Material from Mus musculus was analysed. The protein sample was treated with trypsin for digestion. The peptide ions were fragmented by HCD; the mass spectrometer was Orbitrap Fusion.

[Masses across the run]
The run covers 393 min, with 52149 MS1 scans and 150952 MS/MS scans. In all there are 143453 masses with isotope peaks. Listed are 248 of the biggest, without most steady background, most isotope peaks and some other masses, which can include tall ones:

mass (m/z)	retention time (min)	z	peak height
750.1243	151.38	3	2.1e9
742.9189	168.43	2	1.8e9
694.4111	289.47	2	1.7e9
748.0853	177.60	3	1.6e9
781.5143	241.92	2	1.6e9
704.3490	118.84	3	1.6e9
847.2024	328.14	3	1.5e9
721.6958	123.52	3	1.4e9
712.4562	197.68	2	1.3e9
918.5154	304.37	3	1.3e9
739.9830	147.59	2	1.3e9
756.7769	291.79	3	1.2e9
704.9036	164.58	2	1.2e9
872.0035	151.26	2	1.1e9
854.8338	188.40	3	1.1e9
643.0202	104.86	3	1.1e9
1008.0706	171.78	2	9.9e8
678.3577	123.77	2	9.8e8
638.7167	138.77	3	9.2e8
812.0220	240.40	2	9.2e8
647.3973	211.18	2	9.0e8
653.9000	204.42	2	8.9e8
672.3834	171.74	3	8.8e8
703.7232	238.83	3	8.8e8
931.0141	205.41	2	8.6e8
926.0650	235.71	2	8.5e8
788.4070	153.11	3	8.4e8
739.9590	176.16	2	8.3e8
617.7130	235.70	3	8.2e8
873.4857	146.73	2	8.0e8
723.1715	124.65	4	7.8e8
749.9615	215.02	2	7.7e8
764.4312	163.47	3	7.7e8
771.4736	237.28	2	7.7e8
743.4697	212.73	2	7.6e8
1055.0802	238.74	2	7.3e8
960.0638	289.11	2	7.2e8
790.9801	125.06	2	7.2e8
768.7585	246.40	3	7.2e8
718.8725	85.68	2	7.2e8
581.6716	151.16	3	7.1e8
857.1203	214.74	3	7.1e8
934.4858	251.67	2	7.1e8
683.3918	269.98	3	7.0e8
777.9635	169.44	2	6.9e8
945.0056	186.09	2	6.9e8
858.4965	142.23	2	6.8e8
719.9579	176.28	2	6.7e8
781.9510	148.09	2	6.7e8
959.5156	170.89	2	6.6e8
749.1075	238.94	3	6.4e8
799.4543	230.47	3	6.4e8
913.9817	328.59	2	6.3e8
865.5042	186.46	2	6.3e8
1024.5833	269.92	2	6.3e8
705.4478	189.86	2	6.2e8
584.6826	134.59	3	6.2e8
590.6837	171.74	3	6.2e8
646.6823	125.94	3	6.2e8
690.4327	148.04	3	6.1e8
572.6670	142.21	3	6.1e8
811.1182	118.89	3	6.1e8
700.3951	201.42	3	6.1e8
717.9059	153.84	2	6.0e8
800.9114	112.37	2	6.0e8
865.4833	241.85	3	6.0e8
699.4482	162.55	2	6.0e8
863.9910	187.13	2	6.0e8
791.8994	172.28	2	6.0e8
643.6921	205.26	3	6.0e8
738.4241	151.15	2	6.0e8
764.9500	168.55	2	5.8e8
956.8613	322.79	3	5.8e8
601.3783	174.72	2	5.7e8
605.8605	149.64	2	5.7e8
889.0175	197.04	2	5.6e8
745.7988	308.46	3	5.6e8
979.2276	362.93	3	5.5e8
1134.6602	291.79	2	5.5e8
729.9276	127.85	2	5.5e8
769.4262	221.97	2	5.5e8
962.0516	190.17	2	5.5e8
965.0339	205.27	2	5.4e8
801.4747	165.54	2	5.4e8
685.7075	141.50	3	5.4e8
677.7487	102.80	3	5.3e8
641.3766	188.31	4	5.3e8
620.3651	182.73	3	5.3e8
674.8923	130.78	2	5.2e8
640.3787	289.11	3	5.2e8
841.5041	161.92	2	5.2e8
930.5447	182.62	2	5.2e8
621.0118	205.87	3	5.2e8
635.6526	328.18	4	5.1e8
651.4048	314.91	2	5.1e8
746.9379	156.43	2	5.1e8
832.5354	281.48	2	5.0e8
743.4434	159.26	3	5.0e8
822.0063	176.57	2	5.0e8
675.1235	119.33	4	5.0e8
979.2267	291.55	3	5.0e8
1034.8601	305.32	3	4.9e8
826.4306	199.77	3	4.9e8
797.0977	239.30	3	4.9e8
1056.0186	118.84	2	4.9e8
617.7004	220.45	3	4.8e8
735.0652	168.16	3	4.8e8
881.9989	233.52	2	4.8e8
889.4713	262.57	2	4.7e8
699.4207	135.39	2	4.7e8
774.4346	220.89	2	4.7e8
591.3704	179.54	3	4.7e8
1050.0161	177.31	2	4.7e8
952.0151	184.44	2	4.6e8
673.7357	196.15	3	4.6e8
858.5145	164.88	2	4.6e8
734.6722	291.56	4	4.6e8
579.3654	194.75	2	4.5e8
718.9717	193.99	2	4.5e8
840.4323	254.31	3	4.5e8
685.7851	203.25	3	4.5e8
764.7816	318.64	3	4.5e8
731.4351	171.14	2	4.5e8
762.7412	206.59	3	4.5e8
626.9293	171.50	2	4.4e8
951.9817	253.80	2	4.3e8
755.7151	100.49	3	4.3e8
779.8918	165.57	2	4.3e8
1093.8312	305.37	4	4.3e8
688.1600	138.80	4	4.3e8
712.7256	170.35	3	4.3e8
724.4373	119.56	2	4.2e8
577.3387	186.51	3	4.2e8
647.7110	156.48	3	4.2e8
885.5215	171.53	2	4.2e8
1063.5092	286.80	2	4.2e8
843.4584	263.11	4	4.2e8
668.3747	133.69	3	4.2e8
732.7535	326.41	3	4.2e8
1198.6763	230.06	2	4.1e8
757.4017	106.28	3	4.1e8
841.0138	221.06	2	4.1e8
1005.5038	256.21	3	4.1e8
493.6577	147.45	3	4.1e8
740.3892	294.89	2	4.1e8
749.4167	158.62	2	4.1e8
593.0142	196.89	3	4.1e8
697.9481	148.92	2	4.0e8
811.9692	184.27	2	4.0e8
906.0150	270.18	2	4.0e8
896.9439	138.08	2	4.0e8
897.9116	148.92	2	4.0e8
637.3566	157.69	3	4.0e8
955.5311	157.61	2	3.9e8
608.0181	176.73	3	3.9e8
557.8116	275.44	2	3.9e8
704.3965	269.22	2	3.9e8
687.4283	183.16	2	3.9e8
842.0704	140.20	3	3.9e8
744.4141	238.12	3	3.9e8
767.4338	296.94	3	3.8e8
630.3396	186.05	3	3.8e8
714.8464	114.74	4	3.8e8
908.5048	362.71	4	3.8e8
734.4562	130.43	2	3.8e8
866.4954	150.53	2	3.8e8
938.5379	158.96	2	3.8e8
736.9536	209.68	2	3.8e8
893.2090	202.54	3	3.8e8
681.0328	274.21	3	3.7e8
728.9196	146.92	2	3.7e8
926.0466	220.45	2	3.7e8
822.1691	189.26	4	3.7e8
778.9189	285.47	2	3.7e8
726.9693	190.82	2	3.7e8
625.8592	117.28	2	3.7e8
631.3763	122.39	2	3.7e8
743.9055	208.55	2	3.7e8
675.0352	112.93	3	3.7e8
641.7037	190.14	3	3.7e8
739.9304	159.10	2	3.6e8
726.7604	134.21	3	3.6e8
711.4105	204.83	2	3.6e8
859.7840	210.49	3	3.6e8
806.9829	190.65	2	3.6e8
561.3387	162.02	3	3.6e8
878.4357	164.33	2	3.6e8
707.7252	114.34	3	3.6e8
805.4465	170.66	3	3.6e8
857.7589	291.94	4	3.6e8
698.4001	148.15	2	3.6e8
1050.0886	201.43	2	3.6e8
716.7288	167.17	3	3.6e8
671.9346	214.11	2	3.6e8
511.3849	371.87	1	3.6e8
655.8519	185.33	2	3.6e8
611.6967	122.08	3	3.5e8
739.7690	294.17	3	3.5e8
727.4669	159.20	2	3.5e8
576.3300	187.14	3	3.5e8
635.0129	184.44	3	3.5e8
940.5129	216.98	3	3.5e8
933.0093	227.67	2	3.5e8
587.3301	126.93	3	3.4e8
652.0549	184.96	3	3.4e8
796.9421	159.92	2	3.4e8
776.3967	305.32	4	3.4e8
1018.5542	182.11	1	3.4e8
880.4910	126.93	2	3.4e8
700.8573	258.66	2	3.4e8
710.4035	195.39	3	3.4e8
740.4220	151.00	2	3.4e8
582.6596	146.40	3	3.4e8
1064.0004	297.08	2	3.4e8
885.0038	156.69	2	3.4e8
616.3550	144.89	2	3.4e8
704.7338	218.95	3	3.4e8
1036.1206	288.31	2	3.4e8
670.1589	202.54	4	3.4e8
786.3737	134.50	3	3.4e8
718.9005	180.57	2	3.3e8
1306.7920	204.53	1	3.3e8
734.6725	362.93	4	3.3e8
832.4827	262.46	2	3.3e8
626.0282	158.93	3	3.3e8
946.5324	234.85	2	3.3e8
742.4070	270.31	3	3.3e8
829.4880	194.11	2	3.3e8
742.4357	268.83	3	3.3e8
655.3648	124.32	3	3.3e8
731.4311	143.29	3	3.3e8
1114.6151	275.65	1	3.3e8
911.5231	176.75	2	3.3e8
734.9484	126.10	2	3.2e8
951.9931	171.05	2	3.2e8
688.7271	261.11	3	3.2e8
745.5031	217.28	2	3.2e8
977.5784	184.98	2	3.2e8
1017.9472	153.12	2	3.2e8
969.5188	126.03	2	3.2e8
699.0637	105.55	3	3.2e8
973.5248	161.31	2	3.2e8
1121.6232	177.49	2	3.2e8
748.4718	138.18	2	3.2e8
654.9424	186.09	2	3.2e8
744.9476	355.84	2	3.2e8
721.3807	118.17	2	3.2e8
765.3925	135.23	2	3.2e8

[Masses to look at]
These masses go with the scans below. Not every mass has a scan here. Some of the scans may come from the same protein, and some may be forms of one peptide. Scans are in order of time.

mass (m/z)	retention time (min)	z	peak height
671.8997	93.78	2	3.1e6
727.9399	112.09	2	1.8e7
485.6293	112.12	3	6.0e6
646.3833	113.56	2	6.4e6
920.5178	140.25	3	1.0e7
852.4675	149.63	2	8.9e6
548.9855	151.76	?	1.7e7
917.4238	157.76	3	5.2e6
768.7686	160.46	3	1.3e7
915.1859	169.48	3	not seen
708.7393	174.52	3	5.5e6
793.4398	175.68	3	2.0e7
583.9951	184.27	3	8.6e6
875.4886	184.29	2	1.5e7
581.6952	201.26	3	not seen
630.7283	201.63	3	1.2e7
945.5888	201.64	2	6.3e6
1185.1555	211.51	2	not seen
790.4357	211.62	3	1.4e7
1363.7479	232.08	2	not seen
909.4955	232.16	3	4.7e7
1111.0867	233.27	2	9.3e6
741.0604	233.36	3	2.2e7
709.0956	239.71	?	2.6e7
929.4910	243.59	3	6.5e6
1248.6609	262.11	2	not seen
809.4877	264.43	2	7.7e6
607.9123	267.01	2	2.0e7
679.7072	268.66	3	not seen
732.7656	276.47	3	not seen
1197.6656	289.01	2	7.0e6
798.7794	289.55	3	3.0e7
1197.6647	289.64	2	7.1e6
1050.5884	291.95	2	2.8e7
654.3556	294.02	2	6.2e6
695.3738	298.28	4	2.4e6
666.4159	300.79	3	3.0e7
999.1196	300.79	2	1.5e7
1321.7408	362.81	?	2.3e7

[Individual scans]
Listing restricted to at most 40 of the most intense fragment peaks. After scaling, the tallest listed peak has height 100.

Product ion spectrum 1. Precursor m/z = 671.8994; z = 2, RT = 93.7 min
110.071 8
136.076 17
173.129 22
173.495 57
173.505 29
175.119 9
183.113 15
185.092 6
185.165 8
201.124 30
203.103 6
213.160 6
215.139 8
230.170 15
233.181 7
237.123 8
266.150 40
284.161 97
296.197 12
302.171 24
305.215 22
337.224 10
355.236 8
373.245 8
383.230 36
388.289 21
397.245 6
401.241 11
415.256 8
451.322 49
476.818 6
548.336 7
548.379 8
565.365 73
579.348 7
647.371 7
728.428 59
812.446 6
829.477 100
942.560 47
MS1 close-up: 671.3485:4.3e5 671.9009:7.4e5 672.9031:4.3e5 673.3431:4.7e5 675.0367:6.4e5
Peak annotations:
451.322 y1 +K(+304.21)
565.365 y2 +N
728.428 y3 +Y
829.477 y4 +T
942.560 y5 +I
201.124 b2 +VT
302.171 b3 +T
401.241 b4 +V
548.336 y2-17
812.446 y4-17
183.113 b2-18
284.161 b3-18
383.230 b4-18
173.129 a2
373.245 a4
185.092 internal TT-18
185.165 internal VI-28
203.103 internal TT
213.160 internal VI
215.139 internal IT
415.256 internal TTVI
136.076 Imm-Y
305.215 tag ion
Best hit: VTTVITYNK(+304.21)
Certainty: 99%
Alternatives: -

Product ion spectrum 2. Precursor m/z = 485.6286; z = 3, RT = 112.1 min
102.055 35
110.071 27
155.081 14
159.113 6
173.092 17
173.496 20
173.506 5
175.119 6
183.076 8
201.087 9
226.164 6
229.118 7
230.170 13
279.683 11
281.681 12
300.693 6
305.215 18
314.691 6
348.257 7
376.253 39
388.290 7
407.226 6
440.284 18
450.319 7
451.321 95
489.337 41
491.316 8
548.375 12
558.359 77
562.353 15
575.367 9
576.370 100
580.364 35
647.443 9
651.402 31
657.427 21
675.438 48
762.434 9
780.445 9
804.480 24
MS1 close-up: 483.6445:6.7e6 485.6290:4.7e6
Peak annotations:
451.321 y1 +K(+304.21)
226.164 y1^2
580.364 y2 +E
651.402 y3 +A
780.445 y4 +E
376.253 b1 +(+304.21)-A
489.337 b2 +L
576.370 b3 +S
675.438 b4 +V
804.480 b5 +E
562.353 y2-18
281.681 y2-18^2
762.434 y4-18
558.359 b3-18
657.427 b4-18
348.257 a1
548.375 a3
647.443 a4
173.092 internal EA-28
183.076 internal EA-18
201.087 internal EA
229.118 internal VE
102.055 Imm-E
305.215 tag ion
Best hit: (+304.21)-ALSVEAEK(+304.21)
Certainty: 99%
Alternatives: -

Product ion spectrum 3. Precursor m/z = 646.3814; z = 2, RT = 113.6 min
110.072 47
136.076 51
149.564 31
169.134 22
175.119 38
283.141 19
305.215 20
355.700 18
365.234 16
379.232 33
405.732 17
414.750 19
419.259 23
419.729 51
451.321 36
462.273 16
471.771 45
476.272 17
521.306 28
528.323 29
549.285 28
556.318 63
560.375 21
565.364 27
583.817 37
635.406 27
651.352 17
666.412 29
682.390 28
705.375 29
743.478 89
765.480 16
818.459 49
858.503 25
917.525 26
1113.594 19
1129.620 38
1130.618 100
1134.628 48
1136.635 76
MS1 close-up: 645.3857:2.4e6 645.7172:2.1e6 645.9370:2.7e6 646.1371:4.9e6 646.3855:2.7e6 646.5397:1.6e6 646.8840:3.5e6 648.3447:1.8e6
Peak annotations:
175.119 y1 +R
743.478 y7
858.503 y8 +D
549.285 b2 +(+304.21)-ED
705.375 b4 +VG
818.459 b5 +L
917.525 b6 +V
305.215 tag ion
Best hit: (+304.21)-EDVGLVVTR
Certainty: 99%
Alternatives: -

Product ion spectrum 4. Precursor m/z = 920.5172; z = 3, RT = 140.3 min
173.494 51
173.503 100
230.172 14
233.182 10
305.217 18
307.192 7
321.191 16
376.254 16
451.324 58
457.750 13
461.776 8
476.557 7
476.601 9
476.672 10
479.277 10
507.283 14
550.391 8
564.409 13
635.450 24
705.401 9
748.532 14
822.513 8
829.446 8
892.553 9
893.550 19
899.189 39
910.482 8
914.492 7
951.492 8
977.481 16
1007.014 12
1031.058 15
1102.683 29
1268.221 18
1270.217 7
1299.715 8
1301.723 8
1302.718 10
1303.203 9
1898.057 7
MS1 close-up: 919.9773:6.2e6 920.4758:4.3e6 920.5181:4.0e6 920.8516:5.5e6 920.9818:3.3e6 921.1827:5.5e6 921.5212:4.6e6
Peak annotations:
451.324 y1 +K(+304.21)
564.409 y2 +I
635.450 y3 +A
748.532 y4 +L
1102.683 y7 +PEQ
376.254 b1 +(+304.21)-A
977.481 b6
705.401 b7^2 +K(+304.21)
829.446 b9^2 +M(+15.99)T
899.189 precursor-64^3
305.217 tag ion
Best hit: (+304.21)-AVEEEDK(+304.21)M(+15.99)TPEQLAIK(+304.21)
Certainty: 99%
Alternatives: -

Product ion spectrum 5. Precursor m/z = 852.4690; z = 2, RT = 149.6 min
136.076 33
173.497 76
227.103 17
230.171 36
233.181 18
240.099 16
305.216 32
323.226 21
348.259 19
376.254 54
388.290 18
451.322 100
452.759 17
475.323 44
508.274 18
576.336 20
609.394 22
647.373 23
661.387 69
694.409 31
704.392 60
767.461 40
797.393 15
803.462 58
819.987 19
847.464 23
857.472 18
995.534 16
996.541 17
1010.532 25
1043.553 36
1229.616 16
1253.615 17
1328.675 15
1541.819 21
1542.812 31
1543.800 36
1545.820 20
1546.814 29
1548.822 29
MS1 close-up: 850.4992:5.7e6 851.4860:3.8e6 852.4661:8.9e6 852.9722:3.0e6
Peak annotations:
451.322 y1 +K(+304.21)
694.409 y3 +NE
857.472 y4 +Y
1043.553 y5 +W
1229.616 y7 +AD
1328.675 y8 +V
376.254 b1 +(+304.21)-A
475.323 b2 +V
661.387 b4 +AD
847.464 b5 +W
1010.532 b6 +Y
1253.615 b8 +NE
348.259 a1
136.076 Imm-Y
305.216 tag ion
Best hit: (+304.21)-AVADWYNEK(+304.21)
Certainty: 99%
Alternatives: -

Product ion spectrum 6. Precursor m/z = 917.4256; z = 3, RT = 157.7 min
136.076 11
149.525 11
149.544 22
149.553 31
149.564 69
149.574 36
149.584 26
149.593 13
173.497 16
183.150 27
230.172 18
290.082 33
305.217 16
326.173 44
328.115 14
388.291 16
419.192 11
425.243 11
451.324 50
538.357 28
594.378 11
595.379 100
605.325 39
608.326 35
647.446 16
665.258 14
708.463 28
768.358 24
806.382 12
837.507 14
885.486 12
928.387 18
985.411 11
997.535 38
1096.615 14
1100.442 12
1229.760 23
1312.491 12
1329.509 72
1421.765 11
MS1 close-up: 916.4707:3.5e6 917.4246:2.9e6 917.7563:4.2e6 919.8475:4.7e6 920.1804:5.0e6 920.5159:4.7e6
Peak annotations:
451.324 y1 +K(+304.21)
538.357 y2 +S
595.379 y3 +G
708.463 y4 +I
837.507 y5 +E
997.535 y6 +C(+57.02)
1096.615 y7 +V
1421.765 y10 +PID
608.326 b3 +(+304.21)-STD
768.358 b4 +C(+57.02)
928.387 b5 +C(+57.02)
985.411 b6 +G
1100.442 b7 +D
1329.509 b9 +ND
1312.491 b9-17
290.082 internal C(+57.02)E
326.173 internal DPI
425.243 internal PIDV
305.217 tag ion
Best hit: (+304.21)-STDC(+57.02)C(+57.02)GDNDPIDVC(+57.02)EIGSK(+304.21)
Certainty: 99%
Alternatives: -

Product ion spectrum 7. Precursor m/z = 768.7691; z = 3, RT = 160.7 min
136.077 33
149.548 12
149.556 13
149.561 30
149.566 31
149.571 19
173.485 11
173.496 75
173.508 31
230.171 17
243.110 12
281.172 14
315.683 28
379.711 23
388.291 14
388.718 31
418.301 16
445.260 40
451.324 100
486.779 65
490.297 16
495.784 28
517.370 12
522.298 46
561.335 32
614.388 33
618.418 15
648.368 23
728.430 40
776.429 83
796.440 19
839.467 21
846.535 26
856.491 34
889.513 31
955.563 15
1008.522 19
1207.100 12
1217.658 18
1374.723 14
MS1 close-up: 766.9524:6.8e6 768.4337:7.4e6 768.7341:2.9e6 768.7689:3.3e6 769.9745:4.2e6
Peak annotations:
451.324 y1 +K(+304.21)
614.388 y2 +Y
728.430 y3 +N
856.491 y4 +Q
955.563 y5 +V
490.297 b2 +(+304.21)-GQ
561.335 b3 +A
648.368 b4 +S
776.429 b5 +Q
889.513 b6 +I
839.467 y4-17
1217.658 b10-18
243.110 internal QN
136.077 Imm-Y
Best hit: (+304.21)-GQASQITASSLVQNYK(+304.21) with an M+1 precursor
Certainty: 99%
Alternatives: -

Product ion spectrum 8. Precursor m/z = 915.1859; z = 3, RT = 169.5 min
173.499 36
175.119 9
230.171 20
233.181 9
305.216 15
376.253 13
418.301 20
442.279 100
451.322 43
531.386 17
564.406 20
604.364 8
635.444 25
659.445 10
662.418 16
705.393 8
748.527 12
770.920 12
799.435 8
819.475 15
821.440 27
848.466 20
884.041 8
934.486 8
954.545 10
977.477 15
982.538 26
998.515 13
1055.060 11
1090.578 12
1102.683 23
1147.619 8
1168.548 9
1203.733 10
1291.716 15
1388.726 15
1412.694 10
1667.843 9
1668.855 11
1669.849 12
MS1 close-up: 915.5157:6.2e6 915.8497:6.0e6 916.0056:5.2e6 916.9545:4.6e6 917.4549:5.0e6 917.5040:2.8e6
Compared with scan 4, this peptide measures about 15.99 Da lighter. The peaks in common include that scan's b1, b6, b7^2, y1, y2, y3, y4 and y7. Shifted by that mass, divided by the ion's charge: that scan's b9^2 to 821.440.
Peak annotations:
451.322 y1 +K(+304.21)
564.406 y2 +I
635.444 y3 +A
748.527 y4 +L
1102.683 y7 +PEQ
1203.733 y8 +T
884.041 y10^2 +K(+304.21)M
376.253 b1 +(+304.21)-A
604.364 b3 +VE
977.477 b6 +EED
705.393 b7^2 +K(+304.21)
770.920 b8^2 +M
821.440 b9^2 +T
934.486 b11^2 +PE
998.515 b12^2 +Q
1055.060 b13^2 +L
1090.578 b14^2 +A
305.216 tag ion
Best hit: (+304.21)-AVEEEDK(+304.21)MTPEQLAIK(+304.21)
Certainty: 99%
Alternatives: -
Probably mixed in: (+304.21)-LLQC(+57.02)YPPPDPAVR, charge 2, m/z 915.51; its peaks: y1 175.119, y4 442.279, b2 531.386, b3 659.445, b4 819.475, y8 848.466, b5 982.538, b9 1388.726

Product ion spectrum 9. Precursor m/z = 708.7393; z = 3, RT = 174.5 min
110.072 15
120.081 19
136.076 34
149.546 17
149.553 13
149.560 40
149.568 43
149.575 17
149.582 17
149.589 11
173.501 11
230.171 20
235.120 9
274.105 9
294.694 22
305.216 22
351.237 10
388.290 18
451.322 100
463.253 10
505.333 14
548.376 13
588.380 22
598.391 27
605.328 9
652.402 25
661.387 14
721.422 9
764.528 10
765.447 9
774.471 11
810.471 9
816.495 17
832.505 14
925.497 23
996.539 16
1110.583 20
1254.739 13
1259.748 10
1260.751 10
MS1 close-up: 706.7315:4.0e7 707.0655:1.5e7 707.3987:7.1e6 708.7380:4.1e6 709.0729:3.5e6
Peak annotations:
451.322 y1 +K(+304.21)
588.380 y2 +H
294.694 y2^2
351.237 y3^2 +L
816.495 y4 +D
505.333 b2 +(+304.21)-TV
652.402 b3 +F
810.471 b5 +SA
925.497 b6 +D
996.539 b7 +A
1110.583 b8 +N
721.422 b4-18
274.105 internal SAD
110.072 Imm-H
120.081 Imm-F
305.216 tag ion
Best hit: (+304.21)-TVFSADANVVDLHK(+304.21)
Certainty: 99%
Alternatives: -

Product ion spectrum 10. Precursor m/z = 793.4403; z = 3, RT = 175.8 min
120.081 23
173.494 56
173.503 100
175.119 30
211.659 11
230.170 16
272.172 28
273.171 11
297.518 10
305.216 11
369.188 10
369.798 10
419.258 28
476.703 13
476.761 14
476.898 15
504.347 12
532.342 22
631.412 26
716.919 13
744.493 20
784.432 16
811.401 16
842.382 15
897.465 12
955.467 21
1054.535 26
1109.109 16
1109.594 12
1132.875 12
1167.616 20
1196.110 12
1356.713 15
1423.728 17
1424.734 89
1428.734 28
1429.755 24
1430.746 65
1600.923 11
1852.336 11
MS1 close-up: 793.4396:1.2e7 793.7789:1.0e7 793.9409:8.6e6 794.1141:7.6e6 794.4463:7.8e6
Peak annotations: none made
Best hit: unidentified

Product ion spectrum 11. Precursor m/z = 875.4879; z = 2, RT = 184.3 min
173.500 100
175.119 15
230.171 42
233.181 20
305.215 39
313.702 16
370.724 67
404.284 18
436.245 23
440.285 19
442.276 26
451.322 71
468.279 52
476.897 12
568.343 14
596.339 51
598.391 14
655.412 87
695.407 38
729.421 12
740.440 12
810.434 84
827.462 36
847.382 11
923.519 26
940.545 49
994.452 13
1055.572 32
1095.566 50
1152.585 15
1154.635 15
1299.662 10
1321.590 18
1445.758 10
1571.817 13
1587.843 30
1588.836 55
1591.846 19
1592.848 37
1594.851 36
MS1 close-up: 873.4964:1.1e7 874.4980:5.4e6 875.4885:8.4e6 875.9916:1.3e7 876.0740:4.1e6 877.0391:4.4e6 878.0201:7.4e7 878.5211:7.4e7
Peak annotations:
451.322 y1 +K(+304.21)
598.391 y2 +F
655.412 y3 +G
827.462 y5 +GD
940.545 y6 +L
1055.572 y7 +D
1154.635 y8 +V
468.279 b1 +(+304.21)-Y
596.339 b2 +Q
695.407 b3 +V
810.434 b4 +D
923.519 b5 +L
1095.566 b7 +GD
1152.585 b8 +G
1299.662 b9 +F
440.285 a1
568.343 a2
305.215 tag ion
Best hit: (+304.21)-YQVDLGDGFK(+304.21)
Certainty: 99%
Alternatives: -

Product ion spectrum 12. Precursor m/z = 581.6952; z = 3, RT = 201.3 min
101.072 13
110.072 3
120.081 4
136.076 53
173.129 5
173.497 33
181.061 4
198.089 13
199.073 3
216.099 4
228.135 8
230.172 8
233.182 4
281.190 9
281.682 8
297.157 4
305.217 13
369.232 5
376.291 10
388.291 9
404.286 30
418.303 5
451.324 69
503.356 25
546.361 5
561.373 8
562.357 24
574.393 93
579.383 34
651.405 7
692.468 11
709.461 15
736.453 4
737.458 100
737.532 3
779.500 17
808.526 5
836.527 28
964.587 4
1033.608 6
Peak annotations:
451.324 y1 +K(+304.21)
579.383 y2 +Q
692.468 y3 +L
779.500 y4 +S
404.286 b1 +(+304.21)-V
503.356 b2 +V
574.393 b3 +A
737.458 b4 +Y
836.527 b5 +V
964.587 b6 +Q
561.373 y2-18
562.357 y2-17
281.682 y2-17^2
1033.608 b7-18
376.291 a1
709.461 a4
808.526 a5
198.089 internal QS-18
216.099 internal QS
228.135 internal VQ
101.072 Imm-Q
136.076 Imm-Y
305.217 tag ion
Best hit: (+304.21)-VVAYVQSLQK(+304.21)
Certainty: 99%
Alternatives: -

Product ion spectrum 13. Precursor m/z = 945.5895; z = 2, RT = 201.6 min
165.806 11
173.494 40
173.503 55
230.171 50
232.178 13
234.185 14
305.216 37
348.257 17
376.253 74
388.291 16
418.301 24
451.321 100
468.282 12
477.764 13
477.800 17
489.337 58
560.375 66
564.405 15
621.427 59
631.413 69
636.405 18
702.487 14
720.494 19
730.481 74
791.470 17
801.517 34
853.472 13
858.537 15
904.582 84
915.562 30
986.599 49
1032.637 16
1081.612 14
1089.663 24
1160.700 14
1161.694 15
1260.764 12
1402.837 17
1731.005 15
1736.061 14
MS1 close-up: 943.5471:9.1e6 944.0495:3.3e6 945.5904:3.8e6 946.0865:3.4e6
Peak annotations:
451.321 y1 +K(+304.21)
564.405 y2 +I
621.427 y3 +G
720.494 y4 +V
904.582 y6 +PS
1032.637 y8 +GA
1089.663 y9 +G
1160.700 y10 +A
376.253 b1 +(+304.21)-A
489.337 b2 +L
560.375 b3 +A
631.413 b4 +A
730.481 b5 +V
801.517 b6 +A
858.537 b7 +G
915.562 b8 +G
986.599 b9 +A
702.487 y4-18
348.257 a1
305.216 tag ion
1161.694 y10 13C
Best hit: (+304.21)-ALAAVAGGAPSVGIK(+304.21)
Certainty: 99%
Alternatives: -

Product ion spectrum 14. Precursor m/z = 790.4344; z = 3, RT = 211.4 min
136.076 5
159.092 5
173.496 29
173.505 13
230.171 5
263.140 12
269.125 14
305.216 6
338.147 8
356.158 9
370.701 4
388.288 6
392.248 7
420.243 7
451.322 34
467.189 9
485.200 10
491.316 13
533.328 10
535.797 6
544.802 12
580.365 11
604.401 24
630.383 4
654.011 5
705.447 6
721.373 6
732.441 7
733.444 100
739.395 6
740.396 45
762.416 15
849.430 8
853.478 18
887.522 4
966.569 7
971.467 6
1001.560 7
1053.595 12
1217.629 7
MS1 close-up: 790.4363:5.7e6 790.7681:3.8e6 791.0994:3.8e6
Peak annotations:
451.322 y1 +K(+304.21)
580.365 y2 +E
740.396 y3 +C(+57.02)
370.701 y3^2
853.478 y4 +I
966.569 y5 +L
1053.595 y6 +S
392.248 b1 +(+304.21)-S
491.316 b2 +V
604.401 b3 +L
733.444 b4 +E
887.522 b6 +PG
1001.560 b7 +N
1217.629 b9 +SE
705.447 a4
269.125 internal PGN
356.158 internal PGNS
485.200 internal PGNSE
305.216 tag ion
Best hit: (+304.21)-SVLEPGNSEVSLIC(+57.02)EK(+304.21)
Certainty: 99%
Alternatives: -

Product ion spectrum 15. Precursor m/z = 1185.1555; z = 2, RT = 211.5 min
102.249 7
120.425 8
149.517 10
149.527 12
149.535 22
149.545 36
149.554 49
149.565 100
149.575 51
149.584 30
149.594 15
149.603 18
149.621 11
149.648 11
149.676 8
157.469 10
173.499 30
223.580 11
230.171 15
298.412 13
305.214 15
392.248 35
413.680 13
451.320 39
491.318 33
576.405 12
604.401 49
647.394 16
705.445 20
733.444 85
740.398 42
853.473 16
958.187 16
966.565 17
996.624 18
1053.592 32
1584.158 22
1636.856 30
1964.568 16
Same neutral mass as scan 14, in a different charge state and at about the same time. Recurring here: scan 14's b2, b3, b4, y1, y3, y4, y5 and y6.
Peak annotations:
451.320 y1 +K(+304.21)
740.398 y3 +C(+57.02)E
853.473 y4 +I
966.565 y5 +L
1053.592 y6 +S
1636.856 y12
392.248 b1 +(+304.21)-S
491.318 b2 +V
604.401 b3 +L
733.444 b4 +E
576.405 a3
705.445 a4
305.214 tag ion
Best hit: (+304.21)-SVLEPGNSEVSLIC(+57.02)EK(+304.21)
Certainty: 99%
Alternatives: -

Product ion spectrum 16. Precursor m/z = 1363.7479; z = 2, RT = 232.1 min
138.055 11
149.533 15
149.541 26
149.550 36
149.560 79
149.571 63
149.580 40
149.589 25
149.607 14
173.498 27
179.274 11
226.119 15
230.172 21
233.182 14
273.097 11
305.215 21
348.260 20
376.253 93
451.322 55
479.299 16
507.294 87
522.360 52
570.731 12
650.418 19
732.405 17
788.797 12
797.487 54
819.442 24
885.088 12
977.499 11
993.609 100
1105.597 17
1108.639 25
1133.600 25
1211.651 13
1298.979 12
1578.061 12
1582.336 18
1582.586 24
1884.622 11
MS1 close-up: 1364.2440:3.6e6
Peak annotations:
451.322 y1 +K(+304.21)
522.360 y2 +A
650.418 y3 +Q
797.487 y4 +F
993.609 y6 +PV
1108.639 y7 +D
376.253 b1 +(+304.21)-A
507.294 b2 +M
732.405 b4 +PQ
819.442 b5 +S
1133.600 b9
348.260 a1
479.299 a2
1105.597 a9
226.119 internal PQ
305.215 tag ion
Best hit: (+304.21)-AMPQSGTGVSVEAVDPVFQAK(+304.21)
Certainty: 90%
Alternatives: -

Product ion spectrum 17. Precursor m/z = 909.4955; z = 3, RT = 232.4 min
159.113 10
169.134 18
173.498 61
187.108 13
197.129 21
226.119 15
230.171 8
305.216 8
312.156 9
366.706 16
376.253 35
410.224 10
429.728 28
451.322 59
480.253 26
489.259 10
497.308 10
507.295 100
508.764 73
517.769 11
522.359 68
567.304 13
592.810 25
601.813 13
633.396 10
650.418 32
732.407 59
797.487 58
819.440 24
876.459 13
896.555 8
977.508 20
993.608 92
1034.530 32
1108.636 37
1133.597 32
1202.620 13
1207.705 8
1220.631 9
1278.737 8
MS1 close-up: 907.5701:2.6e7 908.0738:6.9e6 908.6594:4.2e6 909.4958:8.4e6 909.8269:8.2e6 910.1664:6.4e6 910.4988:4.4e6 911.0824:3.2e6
Same neutral mass as scan 16, at another charge and at about the same time. The peaks in common include scan 16's b5, b9, y1, y2, y3, y4, y6 and y7.
Peak annotations:
451.322 y1 +K(+304.21)
522.359 y2 +A
650.418 y3 +Q
797.487 y4 +F
896.555 y5 +V
993.608 y6 +P
497.308 y6^2
1108.636 y7 +D
1207.705 y8 +V
1278.737 y9 +A
376.253 b1 +(+304.21)-A
507.295 b2 +M
732.407 b4 +PQ
819.440 b5 +S
876.459 b6 +G
977.508 b7 +T
1034.530 b8 +G
1133.597 b9 +V
1220.631 b10 +S
633.396 y3-17
1202.620 b10-18
159.113 internal VS-28
169.134 internal PV-28
187.108 internal VS
197.129 internal PV
226.119 internal PQ
312.156 internal VDP
305.216 tag ion
Best hit: (+304.21)-AMPQSGTGVSVEAVDPVFQAK(+304.21)
Certainty: 99%
Alternatives: -

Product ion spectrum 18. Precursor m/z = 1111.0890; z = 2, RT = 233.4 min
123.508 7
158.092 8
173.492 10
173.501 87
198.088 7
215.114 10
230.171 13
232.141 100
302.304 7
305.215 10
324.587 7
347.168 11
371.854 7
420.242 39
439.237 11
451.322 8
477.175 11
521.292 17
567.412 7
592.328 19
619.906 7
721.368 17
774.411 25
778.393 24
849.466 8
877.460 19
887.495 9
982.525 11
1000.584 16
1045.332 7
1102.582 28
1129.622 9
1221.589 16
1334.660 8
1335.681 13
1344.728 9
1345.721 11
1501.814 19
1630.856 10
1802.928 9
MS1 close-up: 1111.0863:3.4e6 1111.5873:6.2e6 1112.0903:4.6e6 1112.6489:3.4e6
Peak annotations:
232.141 y2 +GR
347.168 y3 +D
774.411 y8
887.495 y9 +I
1000.584 y10 +L
1129.622 y11 +E
1344.728 y13 +SQ
420.242 b1 +(+304.21)-D
521.292 b2 +T
592.328 b3 +A
721.368 b4 +E
778.393 b5 +G
877.460 b6 +V
1221.589 b9 +SQE
158.092 y1-17
215.114 y2-17
849.466 a6
1102.582 precursor-17^2
305.215 tag ion
1345.721 y13 13C
Best hit: (+304.21)-DTAEGVSQELISAGLVDGR
Certainty: 99%
Alternatives: -

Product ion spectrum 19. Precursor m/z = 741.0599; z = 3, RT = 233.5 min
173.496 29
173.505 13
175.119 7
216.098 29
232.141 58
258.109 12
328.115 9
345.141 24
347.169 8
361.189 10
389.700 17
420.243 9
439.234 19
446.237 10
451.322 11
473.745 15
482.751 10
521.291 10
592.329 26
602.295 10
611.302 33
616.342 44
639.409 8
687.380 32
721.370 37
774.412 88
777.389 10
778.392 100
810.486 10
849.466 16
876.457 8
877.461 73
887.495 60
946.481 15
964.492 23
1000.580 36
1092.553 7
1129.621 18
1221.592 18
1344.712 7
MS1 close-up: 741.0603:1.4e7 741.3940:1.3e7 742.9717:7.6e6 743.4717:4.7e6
Same neutral mass as scan 18, at another charge and at about the same time. The peaks in common include that scan's b9, y2, y3, y8, y9, y10, y11 and y13.
Peak annotations:
175.119 y1 +R
232.141 y2 +G
347.169 y3 +D
446.237 y4 +V
616.342 y6 +GL
687.380 y7 +A
774.412 y8 +S
887.495 y9 +I
1000.580 y10 +L
1129.621 y11 +E
1344.712 y13 +SQ
420.243 b1 +(+304.21)-D
521.291 b2 +T
592.329 b3 +A
721.370 b4 +E
778.392 b5 +G
877.461 b6 +V
964.492 b7 +S
1092.553 b8 +Q
1221.592 b9 +E
946.481 b7-18
849.466 a6
216.098 internal SQ
258.109 internal QE
345.141 internal SQE
Best hit: (+304.21)-DTAEGVSQELISAGLVDGR
Certainty: 99%
Alternatives: -

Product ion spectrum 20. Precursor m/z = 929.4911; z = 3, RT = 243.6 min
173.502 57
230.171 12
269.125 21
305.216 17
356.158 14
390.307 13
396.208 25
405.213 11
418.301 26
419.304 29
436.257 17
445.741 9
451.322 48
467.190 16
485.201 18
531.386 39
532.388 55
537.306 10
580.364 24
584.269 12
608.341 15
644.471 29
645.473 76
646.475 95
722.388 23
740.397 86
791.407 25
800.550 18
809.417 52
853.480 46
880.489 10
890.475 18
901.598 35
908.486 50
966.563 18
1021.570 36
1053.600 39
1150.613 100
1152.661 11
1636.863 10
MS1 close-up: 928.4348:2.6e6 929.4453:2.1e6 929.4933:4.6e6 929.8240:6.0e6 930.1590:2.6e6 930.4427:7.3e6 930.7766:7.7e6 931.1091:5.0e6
Against scan 15, the neutral mass is about 417.16 Da heavier. Shared peaks include that scan's y1, y3, y4, y5, y6 and y12. Moved by the same mass: that scan's b1 to 809.417 (b5 here), b2 to 908.486 (b6 here), b3 to 1021.570 (b7 here), b4 to 1150.613 (b8 here).
Peak annotations:
451.322 y1 +K(+304.21)
580.364 y2 +E
740.397 y3 +C(+57.02)
853.480 y4 +I
966.563 y5 +L
1053.600 y6 +S
1152.661 y7 +V
1636.863 y12
436.257 b1 +(+304.21)-M
537.306 b2 +T
608.341 b3 +A
722.388 b4 +N
809.417 b5 +S
908.486 b6 +V
1021.570 b7 +L
1150.613 b8 +E
791.407 b5-18
890.475 b6-18
880.489 a6
269.125 internal PGN
356.158 internal PGNS
485.201 internal PGNSE
584.269 internal PGNSEV
305.216 tag ion
Best hit: (+304.21)-MTANSVLEPGNSEVSLIC(+57.02)EK(+304.21)
Certainty: 99%
Alternatives: -

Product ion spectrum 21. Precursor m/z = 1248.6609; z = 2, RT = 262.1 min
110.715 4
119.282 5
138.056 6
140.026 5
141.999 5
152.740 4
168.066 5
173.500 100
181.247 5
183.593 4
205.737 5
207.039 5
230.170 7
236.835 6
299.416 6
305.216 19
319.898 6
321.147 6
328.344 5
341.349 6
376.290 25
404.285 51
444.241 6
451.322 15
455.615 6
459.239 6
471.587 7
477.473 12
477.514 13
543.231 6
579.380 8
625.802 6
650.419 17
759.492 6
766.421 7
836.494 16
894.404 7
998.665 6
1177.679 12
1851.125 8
Peak annotations:
451.322 y1 +K(+304.21)
579.380 y2 +Q
650.419 y3 +A
836.494 y4 +W
1177.679 y7 +PMI
404.285 b1 +(+304.21)-V
376.290 a1
305.216 tag ion
Best hit: (+304.21)-VPAGNTDC(+57.02)SLPMIWAQK(+304.21)
Certainty: 90%
Alternatives: -

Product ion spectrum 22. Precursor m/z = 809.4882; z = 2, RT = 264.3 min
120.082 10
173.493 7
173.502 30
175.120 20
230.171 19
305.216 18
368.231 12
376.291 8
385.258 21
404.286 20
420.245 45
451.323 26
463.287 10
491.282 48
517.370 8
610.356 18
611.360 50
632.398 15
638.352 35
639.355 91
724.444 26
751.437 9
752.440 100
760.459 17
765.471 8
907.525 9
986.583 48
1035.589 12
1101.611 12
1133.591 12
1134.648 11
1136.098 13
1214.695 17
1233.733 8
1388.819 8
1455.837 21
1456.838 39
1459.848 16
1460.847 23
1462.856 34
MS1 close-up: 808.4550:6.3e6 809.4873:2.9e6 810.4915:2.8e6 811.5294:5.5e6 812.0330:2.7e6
Peak annotations:
175.120 y1 +R
385.258 y3 +PL
986.583 y8
1101.611 y9 +D
1214.695 y10 +L
404.286 b1 +(+304.21)-V
517.370 b2 +L
632.398 b3 +D
760.459 b4 +Q
907.525 b5 +F
1035.589 b6 +Q
1134.648 b7 +V
1233.733 b8 +V
368.231 y3-17
376.291 a1
120.082 Imm-F
305.216 tag ion
Best hit: (+304.21)-VLDQFQVVPLR
Certainty: 99%
Alternatives: -

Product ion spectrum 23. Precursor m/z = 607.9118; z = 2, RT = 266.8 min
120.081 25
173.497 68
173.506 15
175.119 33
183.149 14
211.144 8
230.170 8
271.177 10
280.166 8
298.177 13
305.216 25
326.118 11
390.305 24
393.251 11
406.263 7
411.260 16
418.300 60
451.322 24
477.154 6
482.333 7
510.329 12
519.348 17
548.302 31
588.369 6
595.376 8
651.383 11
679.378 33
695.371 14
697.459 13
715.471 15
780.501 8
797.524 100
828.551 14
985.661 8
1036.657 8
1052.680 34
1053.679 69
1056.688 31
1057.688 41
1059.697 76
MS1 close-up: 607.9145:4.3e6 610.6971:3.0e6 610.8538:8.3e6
Peak annotations:
175.119 y1 +R
797.524 y7
418.300 b1 +(+304.21)-I
715.471 b4 +PIS
828.551 b5 +L
271.177 y2-17
780.501 y7-17
697.459 b4-18
390.305 a1
280.166 internal PIS-18
298.177 internal PIS
411.260 internal PISL
510.329 internal PISLV
305.216 tag ion
Best hit: (+304.21)-IPISLVLR
Certainty: 99%
Alternatives: -

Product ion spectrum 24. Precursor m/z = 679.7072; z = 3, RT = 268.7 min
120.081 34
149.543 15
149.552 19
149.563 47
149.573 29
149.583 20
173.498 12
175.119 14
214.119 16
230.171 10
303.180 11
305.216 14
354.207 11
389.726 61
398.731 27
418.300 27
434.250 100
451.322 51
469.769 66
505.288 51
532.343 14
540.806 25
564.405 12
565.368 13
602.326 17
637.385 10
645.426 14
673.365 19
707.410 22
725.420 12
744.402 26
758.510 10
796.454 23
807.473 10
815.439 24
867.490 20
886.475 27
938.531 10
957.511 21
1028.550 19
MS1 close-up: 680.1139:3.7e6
Peak annotations:
175.119 y1 +R
303.180 y2 +Q
602.326 y5 +AVE
673.365 y6 +A
744.402 y7 +A
815.439 y8 +A
886.475 y9 +A
957.511 y10 +A
1028.550 y11 +A
725.420 b4
796.454 b5 +A
867.490 b6 +A
938.531 b7 +A
707.410 b4-18
214.119 internal AAA
305.216 tag ion
Best hit: (+304.21)-YGLSAAAAAAAAAAAVEQR
Certainty: 99%
Alternatives: -

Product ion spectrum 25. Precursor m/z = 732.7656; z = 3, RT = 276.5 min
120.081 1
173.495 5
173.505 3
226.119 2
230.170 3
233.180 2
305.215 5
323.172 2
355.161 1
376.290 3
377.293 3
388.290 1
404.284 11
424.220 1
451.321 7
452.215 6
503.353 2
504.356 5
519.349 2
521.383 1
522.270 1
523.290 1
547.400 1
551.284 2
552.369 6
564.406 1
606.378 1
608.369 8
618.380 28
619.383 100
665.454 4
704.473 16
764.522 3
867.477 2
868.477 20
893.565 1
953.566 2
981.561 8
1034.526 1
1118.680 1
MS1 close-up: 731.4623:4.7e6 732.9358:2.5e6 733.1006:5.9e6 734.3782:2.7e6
Peak annotations:
451.321 y1 +K(+304.21)
552.369 y2 +T
665.454 y3 +L
764.522 y4 +V
893.565 y5 +E
1118.680 y7 +PQ
608.369 y8^2 +P
519.349 b2 +(+304.21)-TI
606.378 b3 +S
868.477 b5 +FD
981.561 b6 +I
953.566 a6
323.172 internal PPQ
355.161 internal PQE
452.215 internal PPQE
551.284 internal PPQEV
120.081 Imm-F
305.215 tag ion
Best hit: (+304.21)-TISFDIPPQEVLTK(+304.21)
Certainty: 99%
Alternatives: -

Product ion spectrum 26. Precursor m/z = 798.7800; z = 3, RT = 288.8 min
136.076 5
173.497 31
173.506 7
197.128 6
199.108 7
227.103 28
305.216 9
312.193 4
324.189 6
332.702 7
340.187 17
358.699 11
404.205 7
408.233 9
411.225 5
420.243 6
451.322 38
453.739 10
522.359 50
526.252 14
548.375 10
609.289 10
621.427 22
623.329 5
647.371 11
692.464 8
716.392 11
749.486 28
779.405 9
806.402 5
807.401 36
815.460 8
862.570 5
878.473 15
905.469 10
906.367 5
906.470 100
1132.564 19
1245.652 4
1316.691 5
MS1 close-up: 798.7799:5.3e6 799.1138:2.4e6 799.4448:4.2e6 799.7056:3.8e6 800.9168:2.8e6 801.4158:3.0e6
Peak annotations:
451.322 y1 +K(+304.21)
522.359 y2 +A
621.427 y3 +V
692.464 y4 +A
749.486 y5 +G
862.570 y6 +L
420.243 b1 +(+304.21)-D
647.371 b3 +LN
807.401 b4 +C(+57.02)
906.470 b5 +V
1132.564 b7 +PE
1245.652 b8 +I
1316.691 b9 +A
779.405 a4
878.473 a5
197.128 internal VP
199.108 internal PE-28
227.103 internal PE
340.187 internal PEI
411.225 internal PEIA
526.252 internal PEIAD
305.216 tag ion
Best hit: (+304.21)-DLNC(+57.02)VPEIADTLGAVAK(+304.21)
Certainty: 99%
Alternatives: -

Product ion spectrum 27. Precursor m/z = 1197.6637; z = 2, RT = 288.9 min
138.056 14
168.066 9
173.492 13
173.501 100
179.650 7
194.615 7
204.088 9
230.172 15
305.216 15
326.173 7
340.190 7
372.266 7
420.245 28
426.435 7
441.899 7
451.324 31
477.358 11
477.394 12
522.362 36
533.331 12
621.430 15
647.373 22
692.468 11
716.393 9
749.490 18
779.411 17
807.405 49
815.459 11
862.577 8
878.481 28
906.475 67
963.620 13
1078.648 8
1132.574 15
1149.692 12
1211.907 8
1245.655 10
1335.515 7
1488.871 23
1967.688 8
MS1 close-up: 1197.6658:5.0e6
The same neutral mass as scan 26, at another charge and at about the same time. Shared peaks include scan 26's b7, b8, y1, y2, y3, y4, y5 and y6.
Peak annotations:
451.324 y1 +K(+304.21)
522.362 y2 +A
621.430 y3 +V
692.468 y4 +A
749.490 y5 +G
862.577 y6 +L
963.620 y7 +T
1078.648 y8 +D
1149.692 y9 +A
1488.871 y12 +PEI
420.245 b1 +(+304.21)-D
533.331 b2 +L
647.373 b3 +N
807.405 b4 +C(+57.02)
906.475 b5 +V
1132.574 b7 +PE
1245.655 b8 +I
779.411 a4
878.481 a5
326.173 internal VPE
340.190 internal PEI
305.216 tag ion
Best hit: (+304.21)-DLNC(+57.02)VPEIADTLGAVAK(+304.21)
Certainty: 99%
Alternatives: -

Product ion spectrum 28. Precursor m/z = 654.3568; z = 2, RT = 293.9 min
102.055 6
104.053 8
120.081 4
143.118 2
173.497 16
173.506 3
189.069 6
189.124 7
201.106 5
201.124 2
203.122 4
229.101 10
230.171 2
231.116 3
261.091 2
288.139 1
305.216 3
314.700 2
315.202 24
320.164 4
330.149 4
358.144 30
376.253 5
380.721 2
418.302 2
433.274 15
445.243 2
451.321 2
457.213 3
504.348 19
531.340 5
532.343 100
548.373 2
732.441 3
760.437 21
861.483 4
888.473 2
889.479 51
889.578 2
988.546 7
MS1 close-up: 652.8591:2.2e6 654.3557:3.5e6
Peak annotations:
189.124 y2 +GL
320.164 y3 +M
376.253 b1 +(+304.21)-A
433.274 b2 +G
532.343 b3 +V
760.437 b5 +PM
889.479 b6 +E
988.546 b7 +V
504.348 a3
732.441 a5
861.483 a6
189.069 internal MG
201.106 internal PM-28
203.122 internal VM-28
229.101 internal PM
231.116 internal VM
261.091 internal ME
288.139 internal VMG
358.144 internal PME
457.213 internal VPME
102.055 Imm-E
104.053 Imm-M
305.216 tag ion
Best hit: (+304.21)-AGVPMEVMGL
Certainty: 99%
Alternatives: -

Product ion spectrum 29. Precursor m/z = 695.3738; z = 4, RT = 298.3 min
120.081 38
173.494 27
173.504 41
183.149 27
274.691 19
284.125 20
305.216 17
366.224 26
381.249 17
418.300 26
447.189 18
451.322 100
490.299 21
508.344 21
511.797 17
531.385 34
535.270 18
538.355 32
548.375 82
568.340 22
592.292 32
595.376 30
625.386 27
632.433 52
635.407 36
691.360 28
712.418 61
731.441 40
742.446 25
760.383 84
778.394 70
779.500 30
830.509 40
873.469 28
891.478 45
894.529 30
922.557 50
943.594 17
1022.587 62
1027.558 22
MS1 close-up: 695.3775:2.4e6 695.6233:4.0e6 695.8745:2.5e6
Peak annotations:
451.322 y1 +K(+304.21)
538.355 y2 +S
625.386 y3 +S
712.418 y4 +S
922.557 y6 +PI
535.270 b2 +(+304.21)-DD
592.292 b3 +G
691.360 b4 +V
778.394 b5 +S
891.478 b6 +I
760.383 b5-18
873.469 b6-18
284.125 internal PGE
447.189 internal PGEY
120.081 Imm-F
305.216 tag ion
Best hit: (+304.21)-DDGVSIPGEYTSFLAPISSSK(+304.21)
Certainty: 99%
Alternatives: -
Probably mixed in: (+304.21)-ILTFDQLALESPK(+304.21), charge 3, m/z 695.08; its peaks: b2 531.385, y2 548.375, b3 632.433, y3 635.407, b4 779.500, b5 894.529, b6 1022.587

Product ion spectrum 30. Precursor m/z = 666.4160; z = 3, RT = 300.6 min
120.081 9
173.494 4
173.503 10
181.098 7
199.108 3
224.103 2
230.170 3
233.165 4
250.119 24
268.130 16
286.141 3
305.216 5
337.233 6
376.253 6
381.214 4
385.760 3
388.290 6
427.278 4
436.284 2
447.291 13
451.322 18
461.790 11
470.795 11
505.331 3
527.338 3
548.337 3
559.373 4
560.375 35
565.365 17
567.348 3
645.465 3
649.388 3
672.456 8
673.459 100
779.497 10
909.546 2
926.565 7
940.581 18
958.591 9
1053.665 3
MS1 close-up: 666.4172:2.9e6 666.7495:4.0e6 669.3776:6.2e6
Peak annotations:
451.322 y1 +K(+304.21)
565.365 y2 +N
779.497 y4 +LT
926.565 y5 +F
376.253 b1 +(+304.21)-A
447.291 b2 +A
560.375 b3 +I
673.459 b4 +L
958.591 b7 +PTS
548.337 y2-17
649.388 y3-17
909.546 y5-17
940.581 b7-18
1053.665 b8-18
645.465 a4
181.098 internal PT-18
199.108 internal PT
268.130 internal PTS-18
286.141 internal PTS
120.081 Imm-F
305.216 tag ion
Best hit: (+304.21)-AAILPTSIFLTNK(+304.21)
Certainty: 99%
Alternatives: -

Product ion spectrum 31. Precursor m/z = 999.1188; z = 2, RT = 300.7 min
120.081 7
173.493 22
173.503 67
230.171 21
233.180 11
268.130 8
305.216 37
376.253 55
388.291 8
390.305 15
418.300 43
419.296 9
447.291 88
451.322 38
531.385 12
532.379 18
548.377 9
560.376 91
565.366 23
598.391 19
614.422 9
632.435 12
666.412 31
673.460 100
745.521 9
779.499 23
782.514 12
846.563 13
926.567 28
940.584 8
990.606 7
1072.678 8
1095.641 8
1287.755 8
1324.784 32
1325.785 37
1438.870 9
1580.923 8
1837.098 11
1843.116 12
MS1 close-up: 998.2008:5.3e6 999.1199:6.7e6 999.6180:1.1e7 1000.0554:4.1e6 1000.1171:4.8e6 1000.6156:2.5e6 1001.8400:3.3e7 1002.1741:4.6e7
Same neutral mass as scan 30, at another charge and at about the same time. Recurring here: scan 30's b1, b2, b3, b4, y1, y2, y4 and y5.
Peak annotations:
451.322 y1 +K(+304.21)
565.366 y2 +N
666.412 y3 +T
779.499 y4 +L
926.567 y5 +F
1324.784 y9
376.253 b1 +(+304.21)-A
447.291 b2 +A
560.376 b3 +I
673.460 b4 +L
940.584 b7-18
419.296 a2
532.379 a3
990.606 precursor-17^2
120.081 Imm-F
305.216 tag ion
1325.785 y9 13C
Best hit: (+304.21)-AAILPTSIFLTNK(+304.21)
Certainty: 99%
Alternatives: -

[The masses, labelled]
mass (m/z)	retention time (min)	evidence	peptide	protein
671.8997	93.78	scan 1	VTTVITYNK(+304.21)	Sorcs2
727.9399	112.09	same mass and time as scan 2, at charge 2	(+304.21)-ALSVEAEK(+304.21)	RO60
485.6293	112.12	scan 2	(+304.21)-ALSVEAEK(+304.21)	RO60
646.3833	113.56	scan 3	(+304.21)-EDVGLVVTR	Sorcs2
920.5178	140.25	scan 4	(+304.21)-AVEEEDK(+304.21)M(+15.99)TPEQLAIK(+304.21)	Psmd14
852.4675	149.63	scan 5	(+304.21)-AVADWYNEK(+304.21)	RO60
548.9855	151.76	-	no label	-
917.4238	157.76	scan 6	(+304.21)-STDC(+57.02)C(+57.02)GDNDPIDVC(+57.02)EIGSK(+304.21)	Ppa2
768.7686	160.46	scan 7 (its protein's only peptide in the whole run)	(+304.21)-GQASQITASSLVQNYK(+304.21) with an M+1 precursor	Gins3 (rests on one peptide)
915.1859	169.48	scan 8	(+304.21)-AVEEEDK(+304.21)MTPEQLAIK(+304.21)	Psmd14
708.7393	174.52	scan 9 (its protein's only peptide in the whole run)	(+304.21)-TVFSADANVVDLHK(+304.21)	Gins3 (rests on one peptide)
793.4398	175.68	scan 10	no label	-
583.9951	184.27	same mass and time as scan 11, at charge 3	(+304.21)-YQVDLGDGFK(+304.21)	Sorcs2
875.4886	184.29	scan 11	(+304.21)-YQVDLGDGFK(+304.21)	Sorcs2
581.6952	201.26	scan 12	(+304.21)-VVAYVQSLQK(+304.21)	Rabggtb
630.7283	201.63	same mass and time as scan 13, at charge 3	(+304.21)-ALAAVAGGAPSVGIK(+304.21)	Psma2
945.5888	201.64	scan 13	(+304.21)-ALAAVAGGAPSVGIK(+304.21)	Psma2
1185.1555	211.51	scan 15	(+304.21)-SVLEPGNSEVSLIC(+57.02)EK(+304.21)	RO60
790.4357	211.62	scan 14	(+304.21)-SVLEPGNSEVSLIC(+57.02)EK(+304.21)	RO60
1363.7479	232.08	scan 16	(+304.21)-AMPQSGTGVSVEAVDPVFQAK(+304.21)	Psmd14
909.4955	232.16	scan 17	(+304.21)-AMPQSGTGVSVEAVDPVFQAK(+304.21)	Psmd14
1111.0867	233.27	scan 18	(+304.21)-DTAEGVSQELISAGLVDGR	Oxsr1
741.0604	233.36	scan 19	(+304.21)-DTAEGVSQELISAGLVDGR	Oxsr1
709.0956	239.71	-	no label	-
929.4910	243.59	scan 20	(+304.21)-MTANSVLEPGNSEVSLIC(+57.02)EK(+304.21)	RO60
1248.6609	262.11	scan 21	(+304.21)-VPAGNTDC(+57.02)SLPMIWAQK(+304.21)	RO60
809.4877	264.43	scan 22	(+304.21)-VLDQFQVVPLR	Sorcs2
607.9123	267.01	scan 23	(+304.21)-IPISLVLR	Oxsr1
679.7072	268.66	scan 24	(+304.21)-YGLSAAAAAAAAAAAVEQR	Irf2bpl
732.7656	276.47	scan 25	(+304.21)-TISFDIPPQEVLTK(+304.21)	Stom
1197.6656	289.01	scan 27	(+304.21)-DLNC(+57.02)VPEIADTLGAVAK(+304.21)	Prmt5
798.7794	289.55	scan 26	(+304.21)-DLNC(+57.02)VPEIADTLGAVAK(+304.21)	Prmt5
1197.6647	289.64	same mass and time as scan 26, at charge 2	(+304.21)-DLNC(+57.02)VPEIADTLGAVAK(+304.21)	Prmt5
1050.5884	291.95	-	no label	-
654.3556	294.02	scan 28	(+304.21)-AGVPMEVMGL	Psmd14
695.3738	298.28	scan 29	(+304.21)-DDGVSIPGEYTSFLAPISSSK(+304.21)	Prmt5
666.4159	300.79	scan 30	(+304.21)-AAILPTSIFLTNK(+304.21)	Prmt5
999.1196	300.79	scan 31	(+304.21)-AAILPTSIFLTNK(+304.21)	Prmt5
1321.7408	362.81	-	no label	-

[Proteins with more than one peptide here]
- Scans 1, 3, 11 and 22: 4 peptides of VPS10 domain-containing receptor SorCS2 (Sorcs2, Q9EPR5). These scans cover residues 465-473, 816-825, 955-965 and 982-990 of its 1159 residues.
- Scans 2, 5, 14, 15, 20 and 21: 5 peptides of RNA-binding protein Ro60 (RO60, O08848). These scans cover residues 151-159, 217-224, 288-307 and 440-456 of its 538 residues.
- Scans 4, 8, 16, 17 and 28: 3 peptides of 26S proteasome non-ATPase regulatory subunit 14 (Psmd14, O35593). These scans cover residues 47-56, 74-94 and 258-273 of its 310 residues.
- Scans 7 and 9: 2 peptides of DNA replication complex GINS protein PSF3 (Gins3, Q9CY94). These scans cover residues 98-111 and 192-207 of its 216 residues.
- Scans 18, 19 and 23: 2 peptides of Serine/threonine-protein kinase OSR1 (Oxsr1, Q6P9R2). These scans cover residues 432-439 and 459-477 of its 527 residues.
- Scans 26, 27, 29, 30 and 31: 3 peptides of Protein arginine N-methyltransferase 5 (Prmt5, Q8CIG8). These scans cover residues 19-35, 228-240 and 459-479 of its 637 residues.